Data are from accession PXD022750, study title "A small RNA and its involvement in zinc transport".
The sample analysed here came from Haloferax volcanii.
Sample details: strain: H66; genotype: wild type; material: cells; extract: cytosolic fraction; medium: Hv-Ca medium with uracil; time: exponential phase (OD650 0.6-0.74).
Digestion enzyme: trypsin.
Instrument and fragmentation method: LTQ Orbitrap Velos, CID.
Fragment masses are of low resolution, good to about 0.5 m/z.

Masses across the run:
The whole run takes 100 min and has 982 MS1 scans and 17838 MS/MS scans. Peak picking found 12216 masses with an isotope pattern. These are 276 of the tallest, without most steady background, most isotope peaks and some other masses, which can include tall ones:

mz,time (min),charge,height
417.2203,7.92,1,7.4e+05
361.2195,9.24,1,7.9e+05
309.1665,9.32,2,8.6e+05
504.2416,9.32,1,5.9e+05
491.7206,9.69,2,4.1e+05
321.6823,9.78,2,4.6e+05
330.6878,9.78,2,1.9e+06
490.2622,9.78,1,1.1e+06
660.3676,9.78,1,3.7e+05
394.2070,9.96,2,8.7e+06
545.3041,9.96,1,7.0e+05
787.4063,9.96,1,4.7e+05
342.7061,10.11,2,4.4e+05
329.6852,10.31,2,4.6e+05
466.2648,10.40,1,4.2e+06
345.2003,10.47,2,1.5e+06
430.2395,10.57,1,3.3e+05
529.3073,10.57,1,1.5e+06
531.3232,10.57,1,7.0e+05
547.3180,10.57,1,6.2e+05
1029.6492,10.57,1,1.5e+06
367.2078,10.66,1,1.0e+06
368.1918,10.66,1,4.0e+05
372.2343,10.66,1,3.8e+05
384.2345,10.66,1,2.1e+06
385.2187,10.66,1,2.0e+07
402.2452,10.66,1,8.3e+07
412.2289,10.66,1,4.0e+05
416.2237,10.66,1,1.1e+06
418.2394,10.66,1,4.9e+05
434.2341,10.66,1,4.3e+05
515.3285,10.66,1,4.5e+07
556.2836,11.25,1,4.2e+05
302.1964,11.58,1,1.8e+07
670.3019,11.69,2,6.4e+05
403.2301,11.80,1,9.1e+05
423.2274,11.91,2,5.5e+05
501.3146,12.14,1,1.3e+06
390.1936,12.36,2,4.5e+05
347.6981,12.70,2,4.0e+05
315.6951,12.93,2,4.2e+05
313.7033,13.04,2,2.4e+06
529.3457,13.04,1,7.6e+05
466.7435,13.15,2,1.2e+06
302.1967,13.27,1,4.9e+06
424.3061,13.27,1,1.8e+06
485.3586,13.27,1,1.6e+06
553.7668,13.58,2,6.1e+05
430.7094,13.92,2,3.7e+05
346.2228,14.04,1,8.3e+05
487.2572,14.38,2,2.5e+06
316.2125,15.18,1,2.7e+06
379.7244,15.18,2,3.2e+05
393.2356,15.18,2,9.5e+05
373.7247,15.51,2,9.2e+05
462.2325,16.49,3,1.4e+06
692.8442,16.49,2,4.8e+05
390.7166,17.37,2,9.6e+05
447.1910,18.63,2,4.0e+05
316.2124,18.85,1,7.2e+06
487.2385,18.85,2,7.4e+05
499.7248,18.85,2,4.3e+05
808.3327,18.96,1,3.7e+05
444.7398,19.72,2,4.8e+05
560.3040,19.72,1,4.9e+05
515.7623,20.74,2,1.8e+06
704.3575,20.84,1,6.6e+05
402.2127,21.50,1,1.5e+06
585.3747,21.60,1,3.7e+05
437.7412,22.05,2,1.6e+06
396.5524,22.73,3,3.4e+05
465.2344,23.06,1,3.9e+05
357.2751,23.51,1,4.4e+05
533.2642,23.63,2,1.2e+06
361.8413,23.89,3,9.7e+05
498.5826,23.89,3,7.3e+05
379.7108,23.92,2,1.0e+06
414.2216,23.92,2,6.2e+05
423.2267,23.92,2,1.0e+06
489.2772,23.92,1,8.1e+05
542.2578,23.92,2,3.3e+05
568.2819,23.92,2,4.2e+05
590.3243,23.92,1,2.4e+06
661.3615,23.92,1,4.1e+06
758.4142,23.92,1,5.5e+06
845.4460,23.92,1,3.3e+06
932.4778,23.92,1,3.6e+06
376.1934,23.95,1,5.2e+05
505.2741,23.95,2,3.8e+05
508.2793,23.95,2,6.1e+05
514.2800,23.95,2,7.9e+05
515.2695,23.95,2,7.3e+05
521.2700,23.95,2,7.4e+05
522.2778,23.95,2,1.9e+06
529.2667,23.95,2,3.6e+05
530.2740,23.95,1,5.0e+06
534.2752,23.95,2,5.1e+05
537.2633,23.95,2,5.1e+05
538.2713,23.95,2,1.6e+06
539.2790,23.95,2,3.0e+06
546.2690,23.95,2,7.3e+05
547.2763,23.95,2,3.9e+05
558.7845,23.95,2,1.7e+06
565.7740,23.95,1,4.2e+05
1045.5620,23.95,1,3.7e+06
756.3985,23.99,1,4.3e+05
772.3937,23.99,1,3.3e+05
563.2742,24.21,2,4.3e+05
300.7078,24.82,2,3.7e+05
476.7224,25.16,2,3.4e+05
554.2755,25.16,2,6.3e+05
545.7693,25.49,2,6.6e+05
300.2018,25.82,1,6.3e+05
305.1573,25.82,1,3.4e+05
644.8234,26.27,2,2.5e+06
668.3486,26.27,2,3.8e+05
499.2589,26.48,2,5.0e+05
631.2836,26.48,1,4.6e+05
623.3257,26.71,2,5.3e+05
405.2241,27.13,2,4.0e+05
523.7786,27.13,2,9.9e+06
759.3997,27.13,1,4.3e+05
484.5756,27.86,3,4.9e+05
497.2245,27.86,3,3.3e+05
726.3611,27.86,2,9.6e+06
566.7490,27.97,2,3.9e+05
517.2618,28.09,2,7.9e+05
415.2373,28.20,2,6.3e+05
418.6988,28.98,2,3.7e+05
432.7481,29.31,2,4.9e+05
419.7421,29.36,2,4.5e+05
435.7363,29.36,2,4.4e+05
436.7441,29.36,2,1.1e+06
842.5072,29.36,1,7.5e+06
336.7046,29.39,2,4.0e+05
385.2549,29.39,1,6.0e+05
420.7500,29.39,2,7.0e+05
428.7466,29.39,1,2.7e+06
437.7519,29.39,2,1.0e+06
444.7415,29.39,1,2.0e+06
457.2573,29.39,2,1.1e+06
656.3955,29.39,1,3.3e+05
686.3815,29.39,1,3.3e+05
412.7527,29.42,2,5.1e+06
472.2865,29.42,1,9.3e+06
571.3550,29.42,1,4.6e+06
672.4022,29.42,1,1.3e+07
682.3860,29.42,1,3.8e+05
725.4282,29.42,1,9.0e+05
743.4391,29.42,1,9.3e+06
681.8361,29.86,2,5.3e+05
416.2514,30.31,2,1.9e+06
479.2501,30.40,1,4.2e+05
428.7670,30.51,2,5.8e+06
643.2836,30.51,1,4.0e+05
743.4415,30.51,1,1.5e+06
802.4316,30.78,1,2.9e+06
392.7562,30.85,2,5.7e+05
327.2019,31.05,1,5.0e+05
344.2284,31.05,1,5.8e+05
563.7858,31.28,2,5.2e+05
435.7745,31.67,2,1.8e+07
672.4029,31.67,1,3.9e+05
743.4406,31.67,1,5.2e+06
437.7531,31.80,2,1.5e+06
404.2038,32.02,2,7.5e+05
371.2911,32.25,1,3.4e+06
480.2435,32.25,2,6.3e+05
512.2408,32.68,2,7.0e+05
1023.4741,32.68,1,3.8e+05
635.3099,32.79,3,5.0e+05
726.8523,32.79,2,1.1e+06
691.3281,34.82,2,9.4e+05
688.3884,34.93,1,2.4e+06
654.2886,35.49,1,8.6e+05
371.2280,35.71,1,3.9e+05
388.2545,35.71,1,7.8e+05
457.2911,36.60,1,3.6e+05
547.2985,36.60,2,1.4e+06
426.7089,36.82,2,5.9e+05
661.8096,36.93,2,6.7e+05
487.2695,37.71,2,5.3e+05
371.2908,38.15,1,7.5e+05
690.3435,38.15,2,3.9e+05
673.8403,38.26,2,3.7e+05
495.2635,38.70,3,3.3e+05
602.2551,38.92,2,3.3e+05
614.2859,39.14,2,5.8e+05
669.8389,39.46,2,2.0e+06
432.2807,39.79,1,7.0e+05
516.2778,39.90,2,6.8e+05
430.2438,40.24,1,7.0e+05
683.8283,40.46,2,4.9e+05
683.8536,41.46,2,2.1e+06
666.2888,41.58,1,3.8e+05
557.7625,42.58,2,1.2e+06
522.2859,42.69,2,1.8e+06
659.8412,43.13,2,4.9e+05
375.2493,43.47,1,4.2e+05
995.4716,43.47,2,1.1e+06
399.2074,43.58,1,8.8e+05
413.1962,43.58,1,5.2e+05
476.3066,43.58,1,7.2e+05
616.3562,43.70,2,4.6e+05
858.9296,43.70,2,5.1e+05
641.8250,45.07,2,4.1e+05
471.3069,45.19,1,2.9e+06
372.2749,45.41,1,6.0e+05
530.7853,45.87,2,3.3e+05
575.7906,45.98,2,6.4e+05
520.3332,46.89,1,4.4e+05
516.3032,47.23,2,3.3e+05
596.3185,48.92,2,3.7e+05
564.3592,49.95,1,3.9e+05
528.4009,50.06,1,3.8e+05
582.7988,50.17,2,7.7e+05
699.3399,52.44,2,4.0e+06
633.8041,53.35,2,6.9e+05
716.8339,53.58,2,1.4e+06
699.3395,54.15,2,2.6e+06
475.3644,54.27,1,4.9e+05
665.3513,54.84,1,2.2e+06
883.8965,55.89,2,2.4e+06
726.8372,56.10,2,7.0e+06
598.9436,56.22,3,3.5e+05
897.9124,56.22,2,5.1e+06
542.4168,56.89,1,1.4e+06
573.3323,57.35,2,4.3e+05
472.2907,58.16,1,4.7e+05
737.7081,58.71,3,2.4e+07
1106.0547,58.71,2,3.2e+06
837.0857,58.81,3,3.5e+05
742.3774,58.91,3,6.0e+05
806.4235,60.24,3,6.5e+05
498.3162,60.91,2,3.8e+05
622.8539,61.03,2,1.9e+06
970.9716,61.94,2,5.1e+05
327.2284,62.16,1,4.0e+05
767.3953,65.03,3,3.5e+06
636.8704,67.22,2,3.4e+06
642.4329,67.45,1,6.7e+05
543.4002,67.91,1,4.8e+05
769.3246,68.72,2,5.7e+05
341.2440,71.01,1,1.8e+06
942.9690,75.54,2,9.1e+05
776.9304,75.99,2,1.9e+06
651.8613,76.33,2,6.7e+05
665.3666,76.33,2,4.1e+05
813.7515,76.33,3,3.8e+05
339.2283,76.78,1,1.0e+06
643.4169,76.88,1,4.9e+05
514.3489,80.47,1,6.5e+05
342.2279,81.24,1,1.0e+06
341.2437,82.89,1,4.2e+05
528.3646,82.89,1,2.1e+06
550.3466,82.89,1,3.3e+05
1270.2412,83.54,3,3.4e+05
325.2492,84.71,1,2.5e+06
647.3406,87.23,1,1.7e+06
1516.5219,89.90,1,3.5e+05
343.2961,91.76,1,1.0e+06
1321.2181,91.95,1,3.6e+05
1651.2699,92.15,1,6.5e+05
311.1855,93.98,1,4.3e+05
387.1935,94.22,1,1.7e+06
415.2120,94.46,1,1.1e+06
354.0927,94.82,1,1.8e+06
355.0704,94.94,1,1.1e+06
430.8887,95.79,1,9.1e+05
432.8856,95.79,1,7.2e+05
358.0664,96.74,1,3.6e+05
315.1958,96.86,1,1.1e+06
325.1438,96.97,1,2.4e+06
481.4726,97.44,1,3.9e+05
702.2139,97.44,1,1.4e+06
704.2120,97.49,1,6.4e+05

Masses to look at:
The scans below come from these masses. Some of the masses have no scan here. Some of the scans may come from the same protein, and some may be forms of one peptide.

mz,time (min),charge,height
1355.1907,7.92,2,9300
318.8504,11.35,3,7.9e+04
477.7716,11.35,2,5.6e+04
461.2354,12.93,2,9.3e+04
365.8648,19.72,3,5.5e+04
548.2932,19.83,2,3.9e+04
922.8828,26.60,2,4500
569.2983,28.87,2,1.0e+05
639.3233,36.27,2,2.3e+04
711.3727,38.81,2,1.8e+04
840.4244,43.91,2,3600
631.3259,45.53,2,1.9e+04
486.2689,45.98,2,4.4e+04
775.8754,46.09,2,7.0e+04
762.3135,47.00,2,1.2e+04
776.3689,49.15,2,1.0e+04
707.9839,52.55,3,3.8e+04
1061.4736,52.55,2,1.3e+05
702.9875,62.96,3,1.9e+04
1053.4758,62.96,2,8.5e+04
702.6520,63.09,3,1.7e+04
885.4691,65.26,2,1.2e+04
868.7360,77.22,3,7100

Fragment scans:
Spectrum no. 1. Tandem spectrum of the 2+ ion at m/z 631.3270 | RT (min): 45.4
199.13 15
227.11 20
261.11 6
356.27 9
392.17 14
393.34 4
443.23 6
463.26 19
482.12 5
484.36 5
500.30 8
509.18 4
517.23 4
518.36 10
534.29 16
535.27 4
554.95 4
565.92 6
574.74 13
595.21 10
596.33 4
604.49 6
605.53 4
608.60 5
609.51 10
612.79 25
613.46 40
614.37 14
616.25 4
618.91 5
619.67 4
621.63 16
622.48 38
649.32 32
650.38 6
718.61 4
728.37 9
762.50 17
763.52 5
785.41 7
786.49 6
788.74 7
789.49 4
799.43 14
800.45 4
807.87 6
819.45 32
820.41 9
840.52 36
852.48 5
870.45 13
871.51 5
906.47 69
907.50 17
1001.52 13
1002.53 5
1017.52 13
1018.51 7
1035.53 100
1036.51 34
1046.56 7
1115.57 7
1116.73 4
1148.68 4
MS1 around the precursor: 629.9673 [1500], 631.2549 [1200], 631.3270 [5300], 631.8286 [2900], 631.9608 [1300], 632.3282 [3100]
Annotated peaks: 261.11 = y2 +NK, 392.17 = y3 +M, 463.26 = y4 +A, 534.29 = y5 +A, 649.32 = y6 +D, 762.50 = y7 +L, 819.45 = y8 +G, 906.47 = y9 +S, 1035.53 = y10 +E, 518.36 = y10 2+, 1148.68 = y11 +L, 574.74 = y11 2+, 227.11 = b2 +LL, 356.27 = b3 +E, 443.23 = b4 +S, 500.30 = b5 +G, 613.46 = b6 +L, 728.37 = b7 +D, 799.43 = b8 +A, 870.45 = b9 +A, 1001.52 = b10 +M, 1115.57 = b11 +N, 517.23 = y5-NH3, 1017.52 = y10-H2O, 852.48 = b9-H2O, 199.13 = a2, 622.48 = prec-H2O 2+, 393.34 = y3 iso1, 535.27 = y5 iso1, 614.37 = b6 iso1, 650.38 = y6 iso1, 763.52 = y7 iso1, 800.45 = b8 iso1, 820.41 = y8 iso1, 871.51 = b9 iso1, 907.50 = y9 iso1, 1002.53 = b10 iso1, 1036.51 = y10 iso1, 1116.73 = b11 iso1
Top candidate: LLESGLDAAMNK, 99%

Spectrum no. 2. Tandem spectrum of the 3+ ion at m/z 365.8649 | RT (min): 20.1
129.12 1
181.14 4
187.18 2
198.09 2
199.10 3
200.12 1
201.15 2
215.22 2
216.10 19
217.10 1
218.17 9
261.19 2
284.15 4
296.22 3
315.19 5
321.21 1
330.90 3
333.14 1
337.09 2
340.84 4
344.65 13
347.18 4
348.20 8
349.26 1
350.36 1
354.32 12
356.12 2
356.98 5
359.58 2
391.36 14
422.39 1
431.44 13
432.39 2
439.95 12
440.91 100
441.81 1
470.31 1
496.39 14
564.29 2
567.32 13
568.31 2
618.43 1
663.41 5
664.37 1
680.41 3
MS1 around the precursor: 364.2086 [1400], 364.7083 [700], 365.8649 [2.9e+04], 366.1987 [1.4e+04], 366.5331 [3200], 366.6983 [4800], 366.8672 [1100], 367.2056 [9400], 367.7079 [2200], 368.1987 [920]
Annotated peaks: 218.17 = y2 +AK, 567.32 = y5 +PHD, 284.15 = y5 2+, 680.41 = y6 +L, 340.84 = y6 2+, 391.36 = y7 2+ +T, 440.91 = y8 2+ +V, 216.10 = b2 +SQ, 439.95 = b8 2+, 663.41 = y6-NH3, 199.10 = b2-NH3, 568.31 = y5 iso1, 664.37 = y6-NH3 iso1
Top candidate: SQVTLPHDAK, 99%

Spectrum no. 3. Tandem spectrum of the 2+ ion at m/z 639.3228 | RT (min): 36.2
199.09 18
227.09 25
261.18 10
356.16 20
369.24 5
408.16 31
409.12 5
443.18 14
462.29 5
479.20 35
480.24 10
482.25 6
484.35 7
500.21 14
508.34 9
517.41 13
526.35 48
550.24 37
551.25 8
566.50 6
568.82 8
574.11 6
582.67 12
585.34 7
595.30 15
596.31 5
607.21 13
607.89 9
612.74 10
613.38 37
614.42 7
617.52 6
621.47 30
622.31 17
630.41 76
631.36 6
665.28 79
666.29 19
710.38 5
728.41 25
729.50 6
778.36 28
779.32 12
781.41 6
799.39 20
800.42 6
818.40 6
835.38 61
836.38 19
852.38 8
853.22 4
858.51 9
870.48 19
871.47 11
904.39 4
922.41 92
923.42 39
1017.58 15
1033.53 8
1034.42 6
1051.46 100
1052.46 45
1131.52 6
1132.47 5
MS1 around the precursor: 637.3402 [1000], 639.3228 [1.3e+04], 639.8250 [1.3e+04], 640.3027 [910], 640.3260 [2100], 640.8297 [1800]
Relative to scan 1, the neutral mass is about 15.99 Da heavier. Shared peaks include scan 1's b3, b4, b5, b6, b7, b8, b9 and y2. Moved by the same mass: that scan's b10 to 1017.58, b11 to 1131.52, y3 to 408.16, y4 to 479.20, y5 to 550.24.
Annotated peaks: 261.18 = y2 +NK, 408.16 = y3 +M(ox), 479.20 = y4 +A, 550.24 = y5 +A, 665.28 = y6 +D, 778.36 = y7 +L, 835.38 = y8 +G, 922.41 = y9 +S, 1051.46 = y10 +E, 526.35 = y10 2+, 582.67 = y11 2+ +L, 227.09 = b2 +LL, 356.16 = b3 +E, 443.18 = b4 +S, 500.21 = b5 +G, 613.38 = b6 +L, 728.41 = b7 +D, 799.39 = b8 +A, 870.48 = b9 +A, 1017.58 = b10 +M(ox), 1131.52 = b11 +N, 818.40 = y8-NH3, 904.39 = y9-H2O, 1033.53 = y10-H2O, 517.41 = y10-H2O 2+, 482.25 = b5-H2O, 595.30 = b6-H2O, 710.38 = b7-H2O, 781.41 = b8-H2O, 852.38 = b9-H2O, 199.09 = a2, 585.34 = a6, 630.41 = prec-H2O 2+, 409.12 = y3 iso1, 480.24 = y4 iso1, 551.25 = y5 iso1, 614.42 = b6 iso1, 666.29 = y6 iso1, 729.50 = b7 iso1, 779.32 = y7 iso1, 800.42 = b8 iso1, 836.38 = y8 iso1, 853.22 = b9-H2O iso1, 871.47 = b9 iso1, 923.42 = y9 iso1, 1052.46 = y10 iso1, 1132.47 = b11 iso1
Top candidate: LLESGLDAAM(ox)NK, 99%

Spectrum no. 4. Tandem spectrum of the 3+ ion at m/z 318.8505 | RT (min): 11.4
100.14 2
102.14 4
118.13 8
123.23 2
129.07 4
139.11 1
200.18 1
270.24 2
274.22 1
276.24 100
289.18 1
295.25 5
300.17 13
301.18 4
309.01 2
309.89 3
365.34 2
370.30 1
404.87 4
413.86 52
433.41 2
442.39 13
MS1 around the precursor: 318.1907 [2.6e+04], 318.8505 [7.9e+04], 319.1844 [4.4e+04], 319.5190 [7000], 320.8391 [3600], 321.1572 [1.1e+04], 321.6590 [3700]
Annotated peaks: 365.34 = y6 2+, 413.86 = y7 2+ +P, 276.24 = y7 3+, 442.39 = y8 2+ +G, 129.07 = b2 +AG, 404.87 = y7-H2O 2+
Top candidate: AGPTKPEVR, 99%

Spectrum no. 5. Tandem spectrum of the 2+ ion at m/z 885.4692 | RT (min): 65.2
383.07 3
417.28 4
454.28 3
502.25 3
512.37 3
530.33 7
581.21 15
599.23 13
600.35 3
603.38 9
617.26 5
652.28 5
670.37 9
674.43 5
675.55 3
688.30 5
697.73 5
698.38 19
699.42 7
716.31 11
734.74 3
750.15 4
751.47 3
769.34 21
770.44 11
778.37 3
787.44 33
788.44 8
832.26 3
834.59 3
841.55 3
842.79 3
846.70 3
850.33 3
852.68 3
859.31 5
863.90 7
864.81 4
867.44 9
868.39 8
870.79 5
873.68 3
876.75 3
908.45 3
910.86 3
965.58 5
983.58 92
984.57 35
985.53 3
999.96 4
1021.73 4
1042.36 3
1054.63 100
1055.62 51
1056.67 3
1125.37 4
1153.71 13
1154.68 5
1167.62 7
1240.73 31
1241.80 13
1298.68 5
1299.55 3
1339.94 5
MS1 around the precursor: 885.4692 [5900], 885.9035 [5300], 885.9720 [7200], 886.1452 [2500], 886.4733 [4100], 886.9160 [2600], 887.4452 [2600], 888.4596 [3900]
Annotated peaks: 417.28 = y3 +IER, 603.38 = y5 +GE, 674.43 = y6 +A, 983.58 = y9 +PVL, 1054.63 = y10 +A, 1153.71 = y11 +V, 1240.73 = y12 +S, 1339.94 = y13 +V, 670.37 = y13 2+, 530.33 = b5, 617.26 = b6 +S, 716.31 = b7 +V, 1167.62 = b12, 512.37 = b5-H2O, 599.23 = b6-H2O, 698.38 = b7-H2O, 867.44 = b9-NH3, 502.25 = a5, 688.30 = a7, 787.44 = y7 or b8, 600.35 = b6-H2O iso1, 675.55 = y6 iso1, 699.42 = b7-H2O iso1, 984.57 = y9 iso1, 1055.62 = y10 iso1, 1154.68 = y11 iso1, 1241.80 = y12 iso1
Top candidate: DVSEVSVAPVLAGEIER, 99%

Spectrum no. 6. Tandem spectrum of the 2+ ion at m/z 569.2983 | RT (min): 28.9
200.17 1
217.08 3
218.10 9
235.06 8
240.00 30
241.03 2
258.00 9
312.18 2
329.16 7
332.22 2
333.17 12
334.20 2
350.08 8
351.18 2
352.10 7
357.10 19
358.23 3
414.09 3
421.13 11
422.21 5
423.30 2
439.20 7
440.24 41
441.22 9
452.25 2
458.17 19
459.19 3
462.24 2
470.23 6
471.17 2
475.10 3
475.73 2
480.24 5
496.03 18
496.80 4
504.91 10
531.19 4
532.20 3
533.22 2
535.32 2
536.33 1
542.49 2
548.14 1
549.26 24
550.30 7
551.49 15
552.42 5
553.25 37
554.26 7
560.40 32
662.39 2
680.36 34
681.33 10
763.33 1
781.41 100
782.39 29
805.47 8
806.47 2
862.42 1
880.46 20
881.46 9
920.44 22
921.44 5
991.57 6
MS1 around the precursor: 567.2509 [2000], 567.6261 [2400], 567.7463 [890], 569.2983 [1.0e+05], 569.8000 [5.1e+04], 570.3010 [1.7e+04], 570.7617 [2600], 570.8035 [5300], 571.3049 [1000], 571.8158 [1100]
Against scan 2, this peptide measures about 42.01 Da heavier. The peaks in common include scan 2's y2 and y6. Moved by the same mass: that scan's b2 to 258.00.
Annotated peaks: 218.10 = y2 +AK, 333.17 = y3 +D, 470.23 = y4 +H, 680.36 = y6 +LP, 781.41 = y7 +T, 880.46 = y8 +V, 504.91 = y9 2+ +Q, 258.00 = b2 +(ac)-SQ, 357.10 = b3 +V, 458.17 = b4 +T, 805.47 = b7 +LPH, 920.44 = b8 +D, 549.26 = y5-H2O, 662.39 = y6-H2O, 240.00 = b2-H2O, 440.24 = b4-H2O, 553.25 = b5-H2O, 329.16 = a3, 560.40 = prec-H2O 2+, 358.23 = b3 iso1, 459.19 = b4 iso1, 471.17 = y4 iso1, 681.33 = y6 iso1, 782.39 = y7 iso1, 806.47 = b7 iso1, 881.46 = y8 iso1, 921.44 = b8 iso1
Top candidate: (ac)-SQVTLPHDAK, 99%

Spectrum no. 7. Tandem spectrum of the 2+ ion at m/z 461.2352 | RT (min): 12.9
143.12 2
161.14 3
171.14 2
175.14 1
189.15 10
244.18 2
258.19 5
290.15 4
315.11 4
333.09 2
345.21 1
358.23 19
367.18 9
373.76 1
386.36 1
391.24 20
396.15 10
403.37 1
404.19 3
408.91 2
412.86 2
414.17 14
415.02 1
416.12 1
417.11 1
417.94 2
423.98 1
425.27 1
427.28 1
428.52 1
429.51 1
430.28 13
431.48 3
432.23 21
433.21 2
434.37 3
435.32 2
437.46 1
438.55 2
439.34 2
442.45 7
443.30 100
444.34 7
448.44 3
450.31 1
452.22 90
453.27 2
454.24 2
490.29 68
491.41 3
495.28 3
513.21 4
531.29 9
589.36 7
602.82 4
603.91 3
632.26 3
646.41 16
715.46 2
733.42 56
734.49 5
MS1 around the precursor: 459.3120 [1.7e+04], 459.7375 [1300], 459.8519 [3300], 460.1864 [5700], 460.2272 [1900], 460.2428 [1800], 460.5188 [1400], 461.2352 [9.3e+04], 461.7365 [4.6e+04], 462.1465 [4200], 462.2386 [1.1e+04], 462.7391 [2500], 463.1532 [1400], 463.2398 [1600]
Annotated peaks: 290.15 = y2 +DR, 391.24 = y3 +T, 490.29 = y4 +V, 589.36 = y5 +V, 646.41 = y6 +G, 733.42 = y7 +S, 367.18 = y7 2+, 417.94 = y8 2+ +T, 189.15 = b2 +ST, 432.23 = b5 +SGV, 531.29 = b6 +V, 632.26 = b7 +T, 715.46 = y7-H2O, 358.23 = y7-H2O 2+, 258.19 = b3-H2O, 315.11 = b4-H2O, 414.17 = b5-H2O, 513.21 = b6-H2O, 161.14 = a2, 404.19 = a5, 452.22 = prec-H2O 2+, 415.02 = b5-H2O iso1, 433.21 = b5 iso1, 491.41 = y4 iso1, 734.49 = y7 iso1
Top candidate: STSGVVTDR, 99%

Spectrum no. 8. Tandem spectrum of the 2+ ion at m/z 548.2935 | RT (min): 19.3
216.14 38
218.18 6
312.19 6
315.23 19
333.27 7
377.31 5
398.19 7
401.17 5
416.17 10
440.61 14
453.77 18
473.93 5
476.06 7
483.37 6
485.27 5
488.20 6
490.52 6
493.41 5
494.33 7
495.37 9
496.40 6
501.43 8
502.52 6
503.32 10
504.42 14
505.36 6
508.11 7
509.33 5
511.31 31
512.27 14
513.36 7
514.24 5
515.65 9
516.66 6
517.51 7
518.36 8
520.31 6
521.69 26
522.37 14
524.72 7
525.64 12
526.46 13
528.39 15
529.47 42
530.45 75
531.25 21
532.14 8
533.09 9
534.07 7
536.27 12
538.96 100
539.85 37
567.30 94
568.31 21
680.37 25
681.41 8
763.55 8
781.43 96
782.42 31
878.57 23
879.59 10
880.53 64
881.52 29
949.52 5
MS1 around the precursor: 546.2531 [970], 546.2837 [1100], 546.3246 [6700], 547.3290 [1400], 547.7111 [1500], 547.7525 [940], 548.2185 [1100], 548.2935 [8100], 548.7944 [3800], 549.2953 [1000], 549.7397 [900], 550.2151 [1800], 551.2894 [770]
The same neutral mass as scan 2, in a different charge state. Recurring here: that scan's b2, y2, y5 and y6.
Annotated peaks: 218.18 = y2 +AK, 333.27 = y3 +D, 567.30 = y5 +PH, 680.37 = y6 +L, 781.43 = y7 +T, 880.53 = y8 +V, 216.14 = b2 +SQ, 315.23 = b3 +V, 416.17 = b4 +T, 529.47 = b5 +L, 878.57 = b8 +PHD, 949.52 = b9 +A, 398.19 = b4-H2O, 511.31 = b5-H2O, 501.43 = a5, 538.96 = prec-H2O 2+, 568.31 = y5 iso1, 681.41 = y6 iso1, 782.42 = y7 iso1, 879.59 = b8 iso1, 881.52 = y8 iso1
Top candidate: SQVTLPHDAK, 99%

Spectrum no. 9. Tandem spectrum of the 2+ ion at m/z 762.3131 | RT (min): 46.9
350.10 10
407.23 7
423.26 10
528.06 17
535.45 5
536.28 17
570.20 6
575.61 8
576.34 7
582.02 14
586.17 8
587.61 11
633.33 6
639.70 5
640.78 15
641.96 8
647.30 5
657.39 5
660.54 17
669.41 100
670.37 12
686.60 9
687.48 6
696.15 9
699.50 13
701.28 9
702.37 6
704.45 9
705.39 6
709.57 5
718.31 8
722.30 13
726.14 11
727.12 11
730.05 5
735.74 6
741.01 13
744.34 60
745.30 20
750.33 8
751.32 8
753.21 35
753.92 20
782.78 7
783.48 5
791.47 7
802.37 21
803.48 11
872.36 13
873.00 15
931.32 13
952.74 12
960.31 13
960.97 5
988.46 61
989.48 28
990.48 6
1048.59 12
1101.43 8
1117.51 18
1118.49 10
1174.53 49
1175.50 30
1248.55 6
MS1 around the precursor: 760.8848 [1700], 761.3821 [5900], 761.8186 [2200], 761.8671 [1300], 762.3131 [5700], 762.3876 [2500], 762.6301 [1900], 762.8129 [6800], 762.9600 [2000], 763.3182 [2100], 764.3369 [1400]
Annotated peaks: 423.26 = y3 +FEK, 586.17 = y4 +Y, 701.28 = y5 +D, 802.37 = y6 +T, 931.32 = y7 +E, 988.46 = y8 +G, 1117.51 = y9 +E, 1174.53 = y10 +G, 669.41 = y11 2+ +Y, 350.10 = b3 +DAY, 407.23 = b4 +G, 536.28 = b5 +E, 722.30 = b7 +GE, 1101.43 = b10 +TDY, 1248.55 = b11 +F, 753.21 = prec-H2O 2+, 803.48 = y6 iso1, 989.48 = y8 iso1, 1118.49 = y9 iso1, 1175.50 = y10 iso1
Top candidate: DAYGEGETDYFEK, 99%

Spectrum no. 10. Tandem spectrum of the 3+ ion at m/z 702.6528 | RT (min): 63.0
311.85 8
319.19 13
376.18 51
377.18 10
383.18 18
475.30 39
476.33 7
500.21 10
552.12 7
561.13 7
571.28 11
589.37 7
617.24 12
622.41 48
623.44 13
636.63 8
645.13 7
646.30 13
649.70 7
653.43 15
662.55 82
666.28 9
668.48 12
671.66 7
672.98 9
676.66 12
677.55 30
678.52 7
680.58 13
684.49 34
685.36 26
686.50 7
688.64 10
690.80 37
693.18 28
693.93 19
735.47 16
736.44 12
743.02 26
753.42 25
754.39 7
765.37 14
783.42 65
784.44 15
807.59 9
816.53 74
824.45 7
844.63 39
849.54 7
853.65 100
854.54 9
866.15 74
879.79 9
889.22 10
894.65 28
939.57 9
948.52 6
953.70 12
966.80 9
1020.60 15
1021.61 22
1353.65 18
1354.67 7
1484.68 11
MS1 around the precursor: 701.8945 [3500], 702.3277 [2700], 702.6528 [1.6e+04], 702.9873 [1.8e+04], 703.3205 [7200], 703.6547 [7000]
Annotated peaks: 319.19 = y3 +GSR, 376.18 = y4 +G, 475.30 = y5 +V, 622.41 = y6 +F, 311.85 = y6 2+, 753.42 = y7 +M, 824.45 = y8 +A, 939.57 = y9 +D, 662.55 = y13 2+, 853.65 = y17 2+, 889.22 = y18 2+ +A, 953.70 = y19 2+ +E, 783.42 = b8, 1353.65 = b14, 677.55 = b14 2+, 1484.68 = b15 +M, 743.02 = b15 2+, 816.53 = b16 2+ +F, 866.15 = b17 2+ +V, 894.65 = b18 2+ +G, 966.80 = b20 2+ +GS, 735.47 = y7-H2O, 653.43 = y13-H2O 2+, 844.63 = y17-H2O 2+, 383.18 = b4-H2O, 765.37 = b8-H2O, 668.48 = b14-H2O 2+, 807.59 = b16-H2O 2+, 377.18 = y4 iso1, 476.33 = y5 iso1, 623.44 = y6 iso1, 754.39 = y7 iso1, 784.44 = b8 iso1, 1354.67 = b14 iso1
Top candidate: EAEAPDGLPTDADAMFVGGSR, 99%

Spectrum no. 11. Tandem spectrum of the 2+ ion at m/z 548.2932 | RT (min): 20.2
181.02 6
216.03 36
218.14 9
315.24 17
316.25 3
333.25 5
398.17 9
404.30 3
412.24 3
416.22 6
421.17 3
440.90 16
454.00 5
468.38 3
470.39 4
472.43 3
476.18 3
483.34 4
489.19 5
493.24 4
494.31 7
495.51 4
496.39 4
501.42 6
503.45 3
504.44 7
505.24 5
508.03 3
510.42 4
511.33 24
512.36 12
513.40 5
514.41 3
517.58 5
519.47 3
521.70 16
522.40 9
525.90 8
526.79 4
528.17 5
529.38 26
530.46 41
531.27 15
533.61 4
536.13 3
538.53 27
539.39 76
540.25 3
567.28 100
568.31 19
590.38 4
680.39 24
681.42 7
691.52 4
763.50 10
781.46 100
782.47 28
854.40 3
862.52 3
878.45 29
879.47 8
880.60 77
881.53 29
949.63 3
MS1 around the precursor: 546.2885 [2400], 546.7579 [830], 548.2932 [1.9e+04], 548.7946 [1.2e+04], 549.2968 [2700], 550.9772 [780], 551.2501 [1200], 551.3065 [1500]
Same precursor as scan 8. The peaks in common include scan 8's b8, b9, y2, y3, y5, y6, y7 and y8.
Annotated peaks: 218.14 = y2 +AK, 333.25 = y3 +D, 470.39 = y4 +H, 567.28 = y5 +P, 680.39 = y6 +L, 781.46 = y7 +T, 880.60 = y8 +V, 440.90 = y8 2+, 216.03 = b2 +SQ, 315.24 = b3 +V, 416.22 = b4 +T, 529.38 = b5 +L, 763.50 = b7 +PH, 878.45 = b8 +D, 949.63 = b9 +A, 862.52 = y8-H2O, 398.17 = b4-H2O, 511.33 = b5-H2O, 539.39 = prec-H2O 2+, 568.31 = y5 iso1, 681.42 = y6 iso1, 782.47 = y7 iso1, 879.47 = b8 iso1, 881.53 = y8 iso1
Top candidate: SQVTLPHDAK, 99%

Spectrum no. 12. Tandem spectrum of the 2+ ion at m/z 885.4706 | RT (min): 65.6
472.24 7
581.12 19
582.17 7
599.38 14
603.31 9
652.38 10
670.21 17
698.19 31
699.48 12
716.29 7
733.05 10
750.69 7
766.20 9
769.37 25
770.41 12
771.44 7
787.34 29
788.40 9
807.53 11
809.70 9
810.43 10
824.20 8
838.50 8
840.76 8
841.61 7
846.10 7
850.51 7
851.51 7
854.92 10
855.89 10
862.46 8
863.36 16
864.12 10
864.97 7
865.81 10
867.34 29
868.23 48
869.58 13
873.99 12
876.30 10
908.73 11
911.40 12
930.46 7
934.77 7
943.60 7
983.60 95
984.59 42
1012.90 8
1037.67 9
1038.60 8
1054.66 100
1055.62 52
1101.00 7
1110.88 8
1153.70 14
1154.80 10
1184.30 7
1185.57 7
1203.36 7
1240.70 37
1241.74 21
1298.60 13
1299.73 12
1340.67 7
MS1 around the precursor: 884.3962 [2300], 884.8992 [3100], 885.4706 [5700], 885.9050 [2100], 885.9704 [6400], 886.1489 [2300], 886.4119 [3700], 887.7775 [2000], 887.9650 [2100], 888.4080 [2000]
The same precursor as scan 5 and at about the same time. Shared peaks include that scan's b7, y5, y9, y10, y11 and y12.
Annotated peaks: 603.31 = y5, 983.60 = y9, 1054.66 = y10 +A, 1153.70 = y11 +V, 1240.70 = y12 +S, 716.29 = b7, 599.38 = b6-H2O, 787.34 = b8 or y7, 876.30 = prec-H2O 2+, 984.59 = y9 iso1, 1055.62 = y10 iso1, 1154.80 = y11 iso1, 1241.74 = y12 iso1
Top candidate: DVSEVSVAPVLAGEIER, 90%

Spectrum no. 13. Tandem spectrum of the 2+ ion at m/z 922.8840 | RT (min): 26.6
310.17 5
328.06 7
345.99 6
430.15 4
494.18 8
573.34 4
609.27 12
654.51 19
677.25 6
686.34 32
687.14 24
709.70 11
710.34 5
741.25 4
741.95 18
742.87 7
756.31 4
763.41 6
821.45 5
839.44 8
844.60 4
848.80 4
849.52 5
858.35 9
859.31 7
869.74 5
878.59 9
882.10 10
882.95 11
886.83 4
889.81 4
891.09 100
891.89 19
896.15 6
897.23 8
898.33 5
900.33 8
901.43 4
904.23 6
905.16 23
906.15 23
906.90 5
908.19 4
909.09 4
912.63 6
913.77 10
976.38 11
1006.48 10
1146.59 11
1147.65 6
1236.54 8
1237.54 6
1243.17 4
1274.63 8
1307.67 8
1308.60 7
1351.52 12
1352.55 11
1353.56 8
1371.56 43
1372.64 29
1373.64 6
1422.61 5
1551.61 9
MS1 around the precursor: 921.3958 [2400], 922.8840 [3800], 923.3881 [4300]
Annotated peaks: 494.18 = y4, 609.27 = y5 +D, 839.44 = y7 +DD, 976.38 = y8 +H, 1146.59 = y10 +GL, 1274.63 = y12 +GA, 1371.56 = y13 +P, 686.34 = y13 2+, 858.35 = y16 2+ +SEQ, 756.31 = b8, 1006.48 = b10 +LH, 1236.54 = b12 +DD, 1351.52 = b13 +D, 1422.61 = b14 +A, 1551.61 = b15 +E, 821.45 = y7-H2O, 328.06 = b3-H2O, 913.77 = prec-H2O 2+, 1147.65 = y10 iso1, 1237.54 = b12 iso1, 1352.55 = b13 iso1, 1372.64 = y13 iso1
Top candidate: (ac)-SSEQPGAGLHDDDAEM(ox)K, 99%

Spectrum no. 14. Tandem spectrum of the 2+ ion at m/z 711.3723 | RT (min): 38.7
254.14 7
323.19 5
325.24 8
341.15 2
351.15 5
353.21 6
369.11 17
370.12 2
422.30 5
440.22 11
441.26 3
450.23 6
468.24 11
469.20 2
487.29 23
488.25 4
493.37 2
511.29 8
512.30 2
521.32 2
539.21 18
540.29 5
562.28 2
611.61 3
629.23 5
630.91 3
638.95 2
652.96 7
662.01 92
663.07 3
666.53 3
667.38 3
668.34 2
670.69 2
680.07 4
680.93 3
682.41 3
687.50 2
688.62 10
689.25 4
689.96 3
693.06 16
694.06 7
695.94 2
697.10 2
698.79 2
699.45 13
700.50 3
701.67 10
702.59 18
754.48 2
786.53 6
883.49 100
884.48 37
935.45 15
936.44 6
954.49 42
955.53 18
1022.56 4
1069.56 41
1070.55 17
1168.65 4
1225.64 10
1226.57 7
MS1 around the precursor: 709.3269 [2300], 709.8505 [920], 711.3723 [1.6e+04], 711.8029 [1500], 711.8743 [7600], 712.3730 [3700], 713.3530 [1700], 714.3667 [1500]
Annotated peaks: 487.29 = y5, 699.45 = y7 +PD, 786.53 = y8 +S, 883.49 = y9 +P, 954.49 = y10 +A, 1069.56 = y11 +D, 1168.65 = y12 +V, 1225.64 = y13 +G, 662.01 = y14 2+ +P, 254.14 = b3 +VPG, 353.21 = b4 +V, 468.24 = b5 +D, 539.21 = b6 +A, 935.45 = b10, 341.15 = y3-H2O, 682.41 = y7-NH3, 450.23 = b5-H2O, 521.32 = b6-H2O, 325.24 = a4, 440.22 = a5, 511.29 = a6, 702.59 = prec-H2O 2+, 488.25 = y5 iso1, 540.29 = b6 iso1, 700.50 = y7 iso1, 884.48 = y9 iso1, 955.53 = y10 iso1, 1070.55 = y11 iso1, 1226.57 = y13 iso1
Top candidate: VPGVDAPSPDGAALR, 99%

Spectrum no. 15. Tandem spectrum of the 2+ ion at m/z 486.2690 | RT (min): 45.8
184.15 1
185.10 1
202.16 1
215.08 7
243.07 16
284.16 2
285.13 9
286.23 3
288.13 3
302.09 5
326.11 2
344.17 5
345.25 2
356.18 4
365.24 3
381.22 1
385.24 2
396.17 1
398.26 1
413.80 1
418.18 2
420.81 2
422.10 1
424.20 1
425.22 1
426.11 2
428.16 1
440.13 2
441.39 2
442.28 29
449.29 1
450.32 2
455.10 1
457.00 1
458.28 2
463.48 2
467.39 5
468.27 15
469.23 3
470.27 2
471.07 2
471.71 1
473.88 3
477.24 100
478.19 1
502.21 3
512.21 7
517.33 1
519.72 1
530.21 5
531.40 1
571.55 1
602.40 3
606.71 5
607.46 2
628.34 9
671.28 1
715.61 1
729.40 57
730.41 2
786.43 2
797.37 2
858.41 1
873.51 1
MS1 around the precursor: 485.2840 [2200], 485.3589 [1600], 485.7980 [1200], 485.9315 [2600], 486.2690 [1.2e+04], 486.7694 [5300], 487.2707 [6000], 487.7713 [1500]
Annotated peaks: 288.13 = y2 +IR, 442.28 = y4 +PG, 628.34 = y5 +W, 729.40 = y6 +T, 365.24 = y6 2+, 243.07 = b2 +LE, 344.17 = b3 +T, 530.21 = b4 +W, 512.21 = b4-H2O, 215.08 = a2, 502.21 = a4, 477.24 = prec-H2O 2+, 531.40 = b4 iso1, 730.41 = y6 iso1
Top candidate: LETWPGIR, 99%

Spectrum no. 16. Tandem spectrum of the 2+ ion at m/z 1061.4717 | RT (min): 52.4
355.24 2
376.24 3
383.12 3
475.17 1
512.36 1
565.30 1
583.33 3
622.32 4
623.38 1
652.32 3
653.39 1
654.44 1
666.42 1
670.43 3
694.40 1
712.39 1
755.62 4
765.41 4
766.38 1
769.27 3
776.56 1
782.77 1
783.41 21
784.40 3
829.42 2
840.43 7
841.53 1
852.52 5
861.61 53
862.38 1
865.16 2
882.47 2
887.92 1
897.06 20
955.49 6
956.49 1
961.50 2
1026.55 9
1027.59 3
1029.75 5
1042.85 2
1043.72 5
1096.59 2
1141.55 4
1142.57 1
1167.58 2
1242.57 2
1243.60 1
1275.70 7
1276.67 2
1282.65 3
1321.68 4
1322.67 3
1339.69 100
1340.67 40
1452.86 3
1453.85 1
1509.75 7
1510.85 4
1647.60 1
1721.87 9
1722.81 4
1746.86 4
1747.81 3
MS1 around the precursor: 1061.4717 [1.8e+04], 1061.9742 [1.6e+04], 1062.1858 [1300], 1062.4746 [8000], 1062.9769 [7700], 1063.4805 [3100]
Compared with scan 10, the neutral mass is about 15.99 Da heavier. Shared peaks include that scan's b8, y4 and y6. Shifted by that mass, divided by the ion's charge: scan 10's y8 to 840.43, y9 to 955.49, y17 2+ to 861.61, y18 2+ to 897.06.
Annotated peaks: 376.24 = y4, 622.32 = y6 +FV, 840.43 = y8 +AM(ox), 955.49 = y9 +D, 1026.55 = y10 +A, 1141.55 = y11 +D, 1339.69 = y13 +PT, 1452.86 = y14 +L, 1509.75 = y15 +G, 755.62 = y15 2+, 1721.87 = y17 +PD, 861.61 = y17 2+, 897.06 = y18 2+ +A, 783.41 = b8, 1167.58 = b12, 1282.65 = b13 +D, 1746.86 = b17, 1321.68 = y13-H2O, 383.12 = b4-H2O, 652.32 = b7-H2O, 765.41 = b8-H2O, 623.38 = y6 iso1, 653.39 = b7-H2O iso1, 766.38 = b8-H2O iso1, 784.40 = b8 iso1, 841.53 = y8 iso1, 956.49 = y9 iso1, 1027.59 = y10 iso1, 1142.57 = y11 iso1, 1340.67 = y13 iso1, 1453.85 = y14 iso1, 1510.85 = y15 iso1, 1722.81 = y17 iso1, 1747.81 = b17 iso1
Top candidate: EAEAPDGLPTDADAM(ox)FVGGSR, 99%

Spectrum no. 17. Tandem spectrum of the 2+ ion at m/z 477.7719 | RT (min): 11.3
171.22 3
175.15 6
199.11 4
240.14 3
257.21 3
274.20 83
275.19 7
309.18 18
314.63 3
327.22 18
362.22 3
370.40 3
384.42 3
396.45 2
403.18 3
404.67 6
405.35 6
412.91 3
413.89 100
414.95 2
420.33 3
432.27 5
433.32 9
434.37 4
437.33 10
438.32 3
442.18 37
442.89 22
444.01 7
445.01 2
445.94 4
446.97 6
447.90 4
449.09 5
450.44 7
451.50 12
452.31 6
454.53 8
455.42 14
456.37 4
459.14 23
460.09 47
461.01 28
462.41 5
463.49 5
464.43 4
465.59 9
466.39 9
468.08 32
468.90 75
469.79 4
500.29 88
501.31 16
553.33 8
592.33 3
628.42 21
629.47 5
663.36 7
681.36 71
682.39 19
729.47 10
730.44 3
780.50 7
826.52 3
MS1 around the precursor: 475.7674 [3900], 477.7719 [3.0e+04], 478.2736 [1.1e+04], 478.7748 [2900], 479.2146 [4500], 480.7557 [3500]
Annotated peaks: 175.15 = y1 +R, 274.20 = y2 +V, 403.18 = y3 +E, 500.29 = y4 +P, 628.42 = y5 +K, 729.47 = y6 +T, 826.52 = y7 +P, 413.89 = y7 2+, 442.18 = y8 2+ +G, 327.22 = b4, 455.42 = b5 +K, 681.36 = b7 +PE, 780.50 = b8 +V, 257.21 = y2-NH3, 433.32 = y8-H2O 2+, 309.18 = b4-H2O, 437.33 = b5-H2O, 663.36 = b7-H2O, 468.90 = prec-H2O 2+, 456.37 = b5 iso1, 501.31 = y4 iso1, 629.47 = y5 iso1, 682.39 = b7 iso1, 730.44 = y6 iso1
Top candidate: AGPTKPEVR, 99%

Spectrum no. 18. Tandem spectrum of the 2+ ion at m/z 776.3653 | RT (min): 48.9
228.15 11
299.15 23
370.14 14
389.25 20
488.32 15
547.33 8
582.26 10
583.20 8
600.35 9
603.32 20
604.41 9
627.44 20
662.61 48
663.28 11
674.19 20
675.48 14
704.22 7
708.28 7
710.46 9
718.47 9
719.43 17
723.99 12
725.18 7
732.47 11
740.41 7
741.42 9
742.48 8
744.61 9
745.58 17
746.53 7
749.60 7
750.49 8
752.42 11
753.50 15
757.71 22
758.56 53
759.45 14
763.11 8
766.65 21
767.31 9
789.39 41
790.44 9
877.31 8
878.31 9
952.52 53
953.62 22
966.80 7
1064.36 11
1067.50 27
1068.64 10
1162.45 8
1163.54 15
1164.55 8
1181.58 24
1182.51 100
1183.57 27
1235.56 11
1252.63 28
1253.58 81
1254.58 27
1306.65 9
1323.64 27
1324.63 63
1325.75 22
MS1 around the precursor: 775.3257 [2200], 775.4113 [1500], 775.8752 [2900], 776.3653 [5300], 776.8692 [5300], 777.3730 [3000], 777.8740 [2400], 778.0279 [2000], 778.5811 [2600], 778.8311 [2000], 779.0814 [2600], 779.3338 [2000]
Annotated peaks: 389.25 = y3 +TLR, 488.32 = y4 +V, 603.32 = y5 +D, 789.39 = y7 +DA, 952.52 = y8 +Y, 1067.50 = y9 +D, 1182.51 = y10 +N(deam), 1253.58 = y11 +A, 627.44 = y11 2+, 1324.63 = y12 +A, 662.61 = y12 2+, 719.43 = y13 2+ +L, 228.15 = b2 +NL, 299.15 = b3 +A, 370.14 = b4 +A, 600.35 = b6 +N(deam)D, 878.31 = b8 +YD, 1064.36 = b10 +AD, 1163.54 = b11 +V, 1235.56 = y11-H2O, 582.26 = b6-H2O, 767.31 = prec-H2O 2+, 604.41 = y5 iso1, 790.44 = y7 iso1, 953.62 = y8 iso1, 1068.64 = y9 iso1, 1183.57 = y10 iso1, 1254.58 = y11 iso1, 1325.75 = y12 iso1
Top candidate: NLAAN(deam)DYDADVTLR, 98%

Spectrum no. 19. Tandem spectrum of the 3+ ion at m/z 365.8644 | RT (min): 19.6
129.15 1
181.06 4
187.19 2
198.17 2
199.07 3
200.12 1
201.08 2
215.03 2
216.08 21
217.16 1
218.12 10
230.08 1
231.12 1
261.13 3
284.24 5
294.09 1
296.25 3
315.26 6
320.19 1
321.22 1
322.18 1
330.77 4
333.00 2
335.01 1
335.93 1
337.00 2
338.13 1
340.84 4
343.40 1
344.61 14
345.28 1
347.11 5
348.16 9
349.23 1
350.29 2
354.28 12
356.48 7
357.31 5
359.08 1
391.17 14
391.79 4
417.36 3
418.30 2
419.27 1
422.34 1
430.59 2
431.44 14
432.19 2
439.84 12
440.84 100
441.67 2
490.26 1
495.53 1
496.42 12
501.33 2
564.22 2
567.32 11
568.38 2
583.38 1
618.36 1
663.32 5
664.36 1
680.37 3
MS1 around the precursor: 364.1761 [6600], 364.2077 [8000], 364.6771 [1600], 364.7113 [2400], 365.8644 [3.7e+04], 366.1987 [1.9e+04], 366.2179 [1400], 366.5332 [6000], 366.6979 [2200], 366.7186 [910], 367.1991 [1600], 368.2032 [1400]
Same neutral mass as scan 11, in a different charge state. The peaks in common include that scan's b2, y2, y5, y6 and y8 2+.
Annotated peaks: 218.12 = y2 +AK, 567.32 = y5 +PHD, 284.24 = y5 2+, 680.37 = y6 +L, 340.84 = y6 2+, 391.17 = y7 2+ +T, 440.84 = y8 2+ +V, 216.08 = b2 +SQ, 439.84 = b8 2+, 663.32 = y6-NH3, 199.07 = b2-NH3, 568.38 = y5 iso1, 664.36 = y6-NH3 iso1
Top candidate: SQVTLPHDAK, 99%

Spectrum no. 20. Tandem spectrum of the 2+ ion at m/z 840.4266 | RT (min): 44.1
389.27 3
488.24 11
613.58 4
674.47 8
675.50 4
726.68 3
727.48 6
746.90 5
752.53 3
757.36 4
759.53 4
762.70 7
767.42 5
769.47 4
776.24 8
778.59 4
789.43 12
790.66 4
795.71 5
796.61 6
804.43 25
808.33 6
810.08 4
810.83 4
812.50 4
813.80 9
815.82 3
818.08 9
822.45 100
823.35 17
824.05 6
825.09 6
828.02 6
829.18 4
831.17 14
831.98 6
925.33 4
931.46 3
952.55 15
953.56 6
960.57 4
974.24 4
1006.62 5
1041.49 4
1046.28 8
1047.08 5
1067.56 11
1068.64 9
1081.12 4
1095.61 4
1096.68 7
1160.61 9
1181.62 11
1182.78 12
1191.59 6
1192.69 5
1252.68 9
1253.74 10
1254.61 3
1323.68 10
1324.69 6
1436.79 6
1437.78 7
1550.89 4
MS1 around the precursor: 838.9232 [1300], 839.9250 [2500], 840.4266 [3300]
Annotated peaks: 389.27 = y3 +TLR, 488.24 = y4 +V, 674.47 = y6 +AD, 789.43 = y7 +D, 952.55 = y8 +Y, 1067.56 = y9 +D, 1181.62 = y10 +N, 1252.68 = y11 +A, 1323.68 = y12 +A, 1436.79 = y13 +L, 1550.89 = y14 +N, 776.24 = y14 2+, 727.48 = b7, 1191.59 = b11, 831.17 = prec-H2O 2+, 675.50 = y6 iso1, 953.56 = y8 iso1, 1068.64 = y9 iso1, 1192.69 = b11 iso1, 1324.69 = y12 iso1
Top candidate: KNLAANDYDADVTLR via the M+1 peak, 98%

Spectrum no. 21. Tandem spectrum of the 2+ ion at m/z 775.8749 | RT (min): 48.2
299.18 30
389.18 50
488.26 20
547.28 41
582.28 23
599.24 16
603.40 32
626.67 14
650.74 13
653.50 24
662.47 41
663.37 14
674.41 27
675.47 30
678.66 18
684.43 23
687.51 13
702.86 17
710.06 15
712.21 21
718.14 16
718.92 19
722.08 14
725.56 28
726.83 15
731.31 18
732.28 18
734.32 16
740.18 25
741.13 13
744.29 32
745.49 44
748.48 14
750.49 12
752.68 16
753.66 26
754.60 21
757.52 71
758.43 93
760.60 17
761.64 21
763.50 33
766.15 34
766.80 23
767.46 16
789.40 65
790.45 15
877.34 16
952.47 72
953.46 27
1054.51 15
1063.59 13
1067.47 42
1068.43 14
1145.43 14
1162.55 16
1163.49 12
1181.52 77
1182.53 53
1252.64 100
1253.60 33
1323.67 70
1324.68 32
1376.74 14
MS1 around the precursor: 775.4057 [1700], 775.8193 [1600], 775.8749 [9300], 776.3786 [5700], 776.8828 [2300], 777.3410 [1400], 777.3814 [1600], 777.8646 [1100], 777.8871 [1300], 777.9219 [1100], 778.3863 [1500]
Against scan 18, this peptide measures about 0.98 Da lighter. Recurring here: that scan's b3, y3, y4, y5, y7, y8, y9 and y12 2+.
Annotated peaks: 389.18 = y3 +TLR, 488.26 = y4 +V, 603.40 = y5 +D, 674.41 = y6 +A, 789.40 = y7 +D, 952.47 = y8 +Y, 1067.47 = y9 +D, 1181.52 = y10 +N, 1252.64 = y11 +A, 1323.67 = y12 +A, 662.47 = y12 2+, 718.92 = y13 2+ +L, 299.18 = b3 +NLA, 599.24 = b6 +AND, 877.34 = b8 +YD, 1162.55 = b11 +ADV, 1376.74 = b13 +TL, 582.28 = b6-NH3, 744.29 = b7-H2O, 1145.43 = b11-NH3, 734.32 = a7, 766.80 = prec-H2O 2+, 790.45 = y7 iso1, 953.46 = y8 iso1, 1068.43 = y9 iso1, 1182.53 = y10 iso1, 1253.60 = y11 iso1, 1324.68 = y12 iso1
Top candidate: NLAANDYDADVTLR, 99%

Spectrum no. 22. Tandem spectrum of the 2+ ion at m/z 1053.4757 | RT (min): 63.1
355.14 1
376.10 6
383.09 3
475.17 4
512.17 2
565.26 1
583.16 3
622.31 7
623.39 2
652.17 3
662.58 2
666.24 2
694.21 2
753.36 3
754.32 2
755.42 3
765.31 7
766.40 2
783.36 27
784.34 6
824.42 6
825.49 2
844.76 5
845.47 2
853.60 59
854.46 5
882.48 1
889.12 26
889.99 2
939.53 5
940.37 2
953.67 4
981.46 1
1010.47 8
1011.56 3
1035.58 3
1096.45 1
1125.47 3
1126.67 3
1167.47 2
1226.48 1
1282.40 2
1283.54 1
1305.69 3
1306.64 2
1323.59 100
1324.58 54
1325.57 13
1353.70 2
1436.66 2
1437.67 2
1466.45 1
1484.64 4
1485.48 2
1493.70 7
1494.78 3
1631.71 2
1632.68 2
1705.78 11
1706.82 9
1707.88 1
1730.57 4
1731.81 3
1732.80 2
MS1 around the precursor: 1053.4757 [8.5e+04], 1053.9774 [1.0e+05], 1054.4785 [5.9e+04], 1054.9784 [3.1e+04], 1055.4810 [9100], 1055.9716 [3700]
The same neutral mass as scan 10, in a different charge state and at about the same time. The peaks in common include that scan's y5, y6, y7, y8, y9, y17 2+, y18 2+ and y19 2+.
Annotated peaks: 376.10 = y4, 475.17 = y5 +V, 622.31 = y6 +F, 753.36 = y7 +M, 824.42 = y8 +A, 939.53 = y9 +D, 1010.47 = y10 +A, 1125.47 = y11 +D, 1323.59 = y13 +PT, 1493.70 = y15 +GL, 1705.78 = y17 +PD, 853.60 = y17 2+, 889.12 = y18 2+ +A, 953.67 = y19 2+ +E, 783.36 = b8, 981.46 = b10 +PT, 1096.45 = b11 +D, 1167.47 = b12 +A, 1484.64 = b15 +DAM, 1631.71 = b16 +F, 1305.69 = y13-H2O, 383.09 = b4-H2O, 652.17 = b7-H2O, 765.31 = b8-H2O, 755.42 = a8, 623.39 = y6 iso1, 754.32 = y7 iso1, 766.40 = b8-H2O iso1, 784.34 = b8 iso1, 825.49 = y8 iso1, 940.37 = y9 iso1, 1011.56 = y10 iso1, 1324.58 = y13 iso1, 1485.48 = b15 iso1, 1494.78 = y15 iso1, 1632.68 = b16 iso1, 1706.82 = y17 iso1
Top candidate: EAEAPDGLPTDADAMFVGGSR, 99%

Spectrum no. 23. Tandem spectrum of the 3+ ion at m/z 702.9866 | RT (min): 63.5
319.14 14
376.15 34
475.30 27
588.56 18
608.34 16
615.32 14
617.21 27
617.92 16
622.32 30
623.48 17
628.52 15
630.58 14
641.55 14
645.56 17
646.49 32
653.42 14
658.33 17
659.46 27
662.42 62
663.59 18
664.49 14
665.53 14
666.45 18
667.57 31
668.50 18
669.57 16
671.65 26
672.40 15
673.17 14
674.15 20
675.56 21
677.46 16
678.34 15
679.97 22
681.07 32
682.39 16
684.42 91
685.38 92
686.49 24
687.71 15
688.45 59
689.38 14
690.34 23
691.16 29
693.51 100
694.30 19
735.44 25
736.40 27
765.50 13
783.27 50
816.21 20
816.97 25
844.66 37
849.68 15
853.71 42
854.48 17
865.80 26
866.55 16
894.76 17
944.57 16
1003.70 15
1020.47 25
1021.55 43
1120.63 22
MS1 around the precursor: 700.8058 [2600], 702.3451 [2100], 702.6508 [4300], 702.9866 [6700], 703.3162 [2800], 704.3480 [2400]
Annotated peaks: 319.14 = y3 +GSR, 376.15 = y4 +G, 475.30 = y5 +V, 622.32 = y6 +F, 662.42 = y13 2+, 853.71 = y17 2+, 783.27 = b8, 677.46 = b14 2+, 865.80 = b17 2+ +MFV
Top candidate: EAEAPDGLPTDADAMFVGGSR via the M+1 peak, 90%

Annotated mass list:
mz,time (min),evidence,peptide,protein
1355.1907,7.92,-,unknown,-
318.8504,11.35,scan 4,AGPTKPEVR,cbiT
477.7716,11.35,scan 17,AGPTKPEVR,cbiT
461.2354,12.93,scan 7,STSGVVTDR,MFS transporter (A0A8T5CDG2)
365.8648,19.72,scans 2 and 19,SQVTLPHDAK,cbiT
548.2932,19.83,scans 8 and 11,SQVTLPHDAK,cbiT
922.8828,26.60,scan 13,(ac)-SSEQPGAGLHDDDAEM(ox)K,Carbohydrate ABC transporter permease (A0A8T5CJH2)
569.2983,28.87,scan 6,(ac)-SQVTLPHDAK,cbiT
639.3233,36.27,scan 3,LLESGLDAAM(ox)NK,DUF502 domain-containing protein (A0A8T5BZZ7)
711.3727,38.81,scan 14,VPGVDAPSPDGAALR,MFS transporter (A0A8T5CDG2)
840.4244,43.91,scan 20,KNLAANDYDADVTLR via the M+1 peak,cbiT
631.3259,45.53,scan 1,LLESGLDAAMNK,DUF502 domain-containing protein (A0A8T5BZZ7)
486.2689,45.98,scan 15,LETWPGIR,DUF502 domain-containing protein (A0A8T5BZZ7)
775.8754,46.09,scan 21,NLAANDYDADVTLR,cbiT
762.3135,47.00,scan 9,DAYGEGETDYFEK,prs
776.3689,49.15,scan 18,NLAAN(deam)DYDADVTLR,cbiT
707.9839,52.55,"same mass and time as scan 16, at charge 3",EAEAPDGLPTDADAM(ox)FVGGSR,cbiT
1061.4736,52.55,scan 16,EAEAPDGLPTDADAM(ox)FVGGSR,cbiT
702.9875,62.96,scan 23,EAEAPDGLPTDADAMFVGGSR via the M+1 peak,cbiT
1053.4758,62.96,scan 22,EAEAPDGLPTDADAMFVGGSR,cbiT
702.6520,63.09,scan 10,EAEAPDGLPTDADAMFVGGSR,cbiT
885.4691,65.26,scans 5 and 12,DVSEVSVAPVLAGEIER,prs
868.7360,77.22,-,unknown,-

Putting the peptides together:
- Scans 1, 3 and 15: 2 peptides of DUF502 domain-containing protein (JK351_07910, A0A8T5BZZ7). These scans cover residues 82-93 and 124-131 of its 214 residues.
- Scans 2, 4, 6, 8, 10, 11, 16, 17, 18, 19, 20, 21, 22 and 23: 5 peptides of Probable cobalt-precorrin-6B C(15)-methyltransferase (decarboxylating) (cbiT, A0A384L292). These scans cover residues 2-20 and 71-106 of its 184 residues.
- Scans 5, 9 and 12: 2 peptides of Ribose-phosphate pyrophosphokinase (prs, A0A558G824). These scans cover residues 171-183 and 267-283 of its 283 residues.
- Scans 7 and 14: 2 peptides of MFS transporter (JK351_08915, A0A8T5CDG2). These scans cover residues 198-212 and 272-280 of its 402 residues.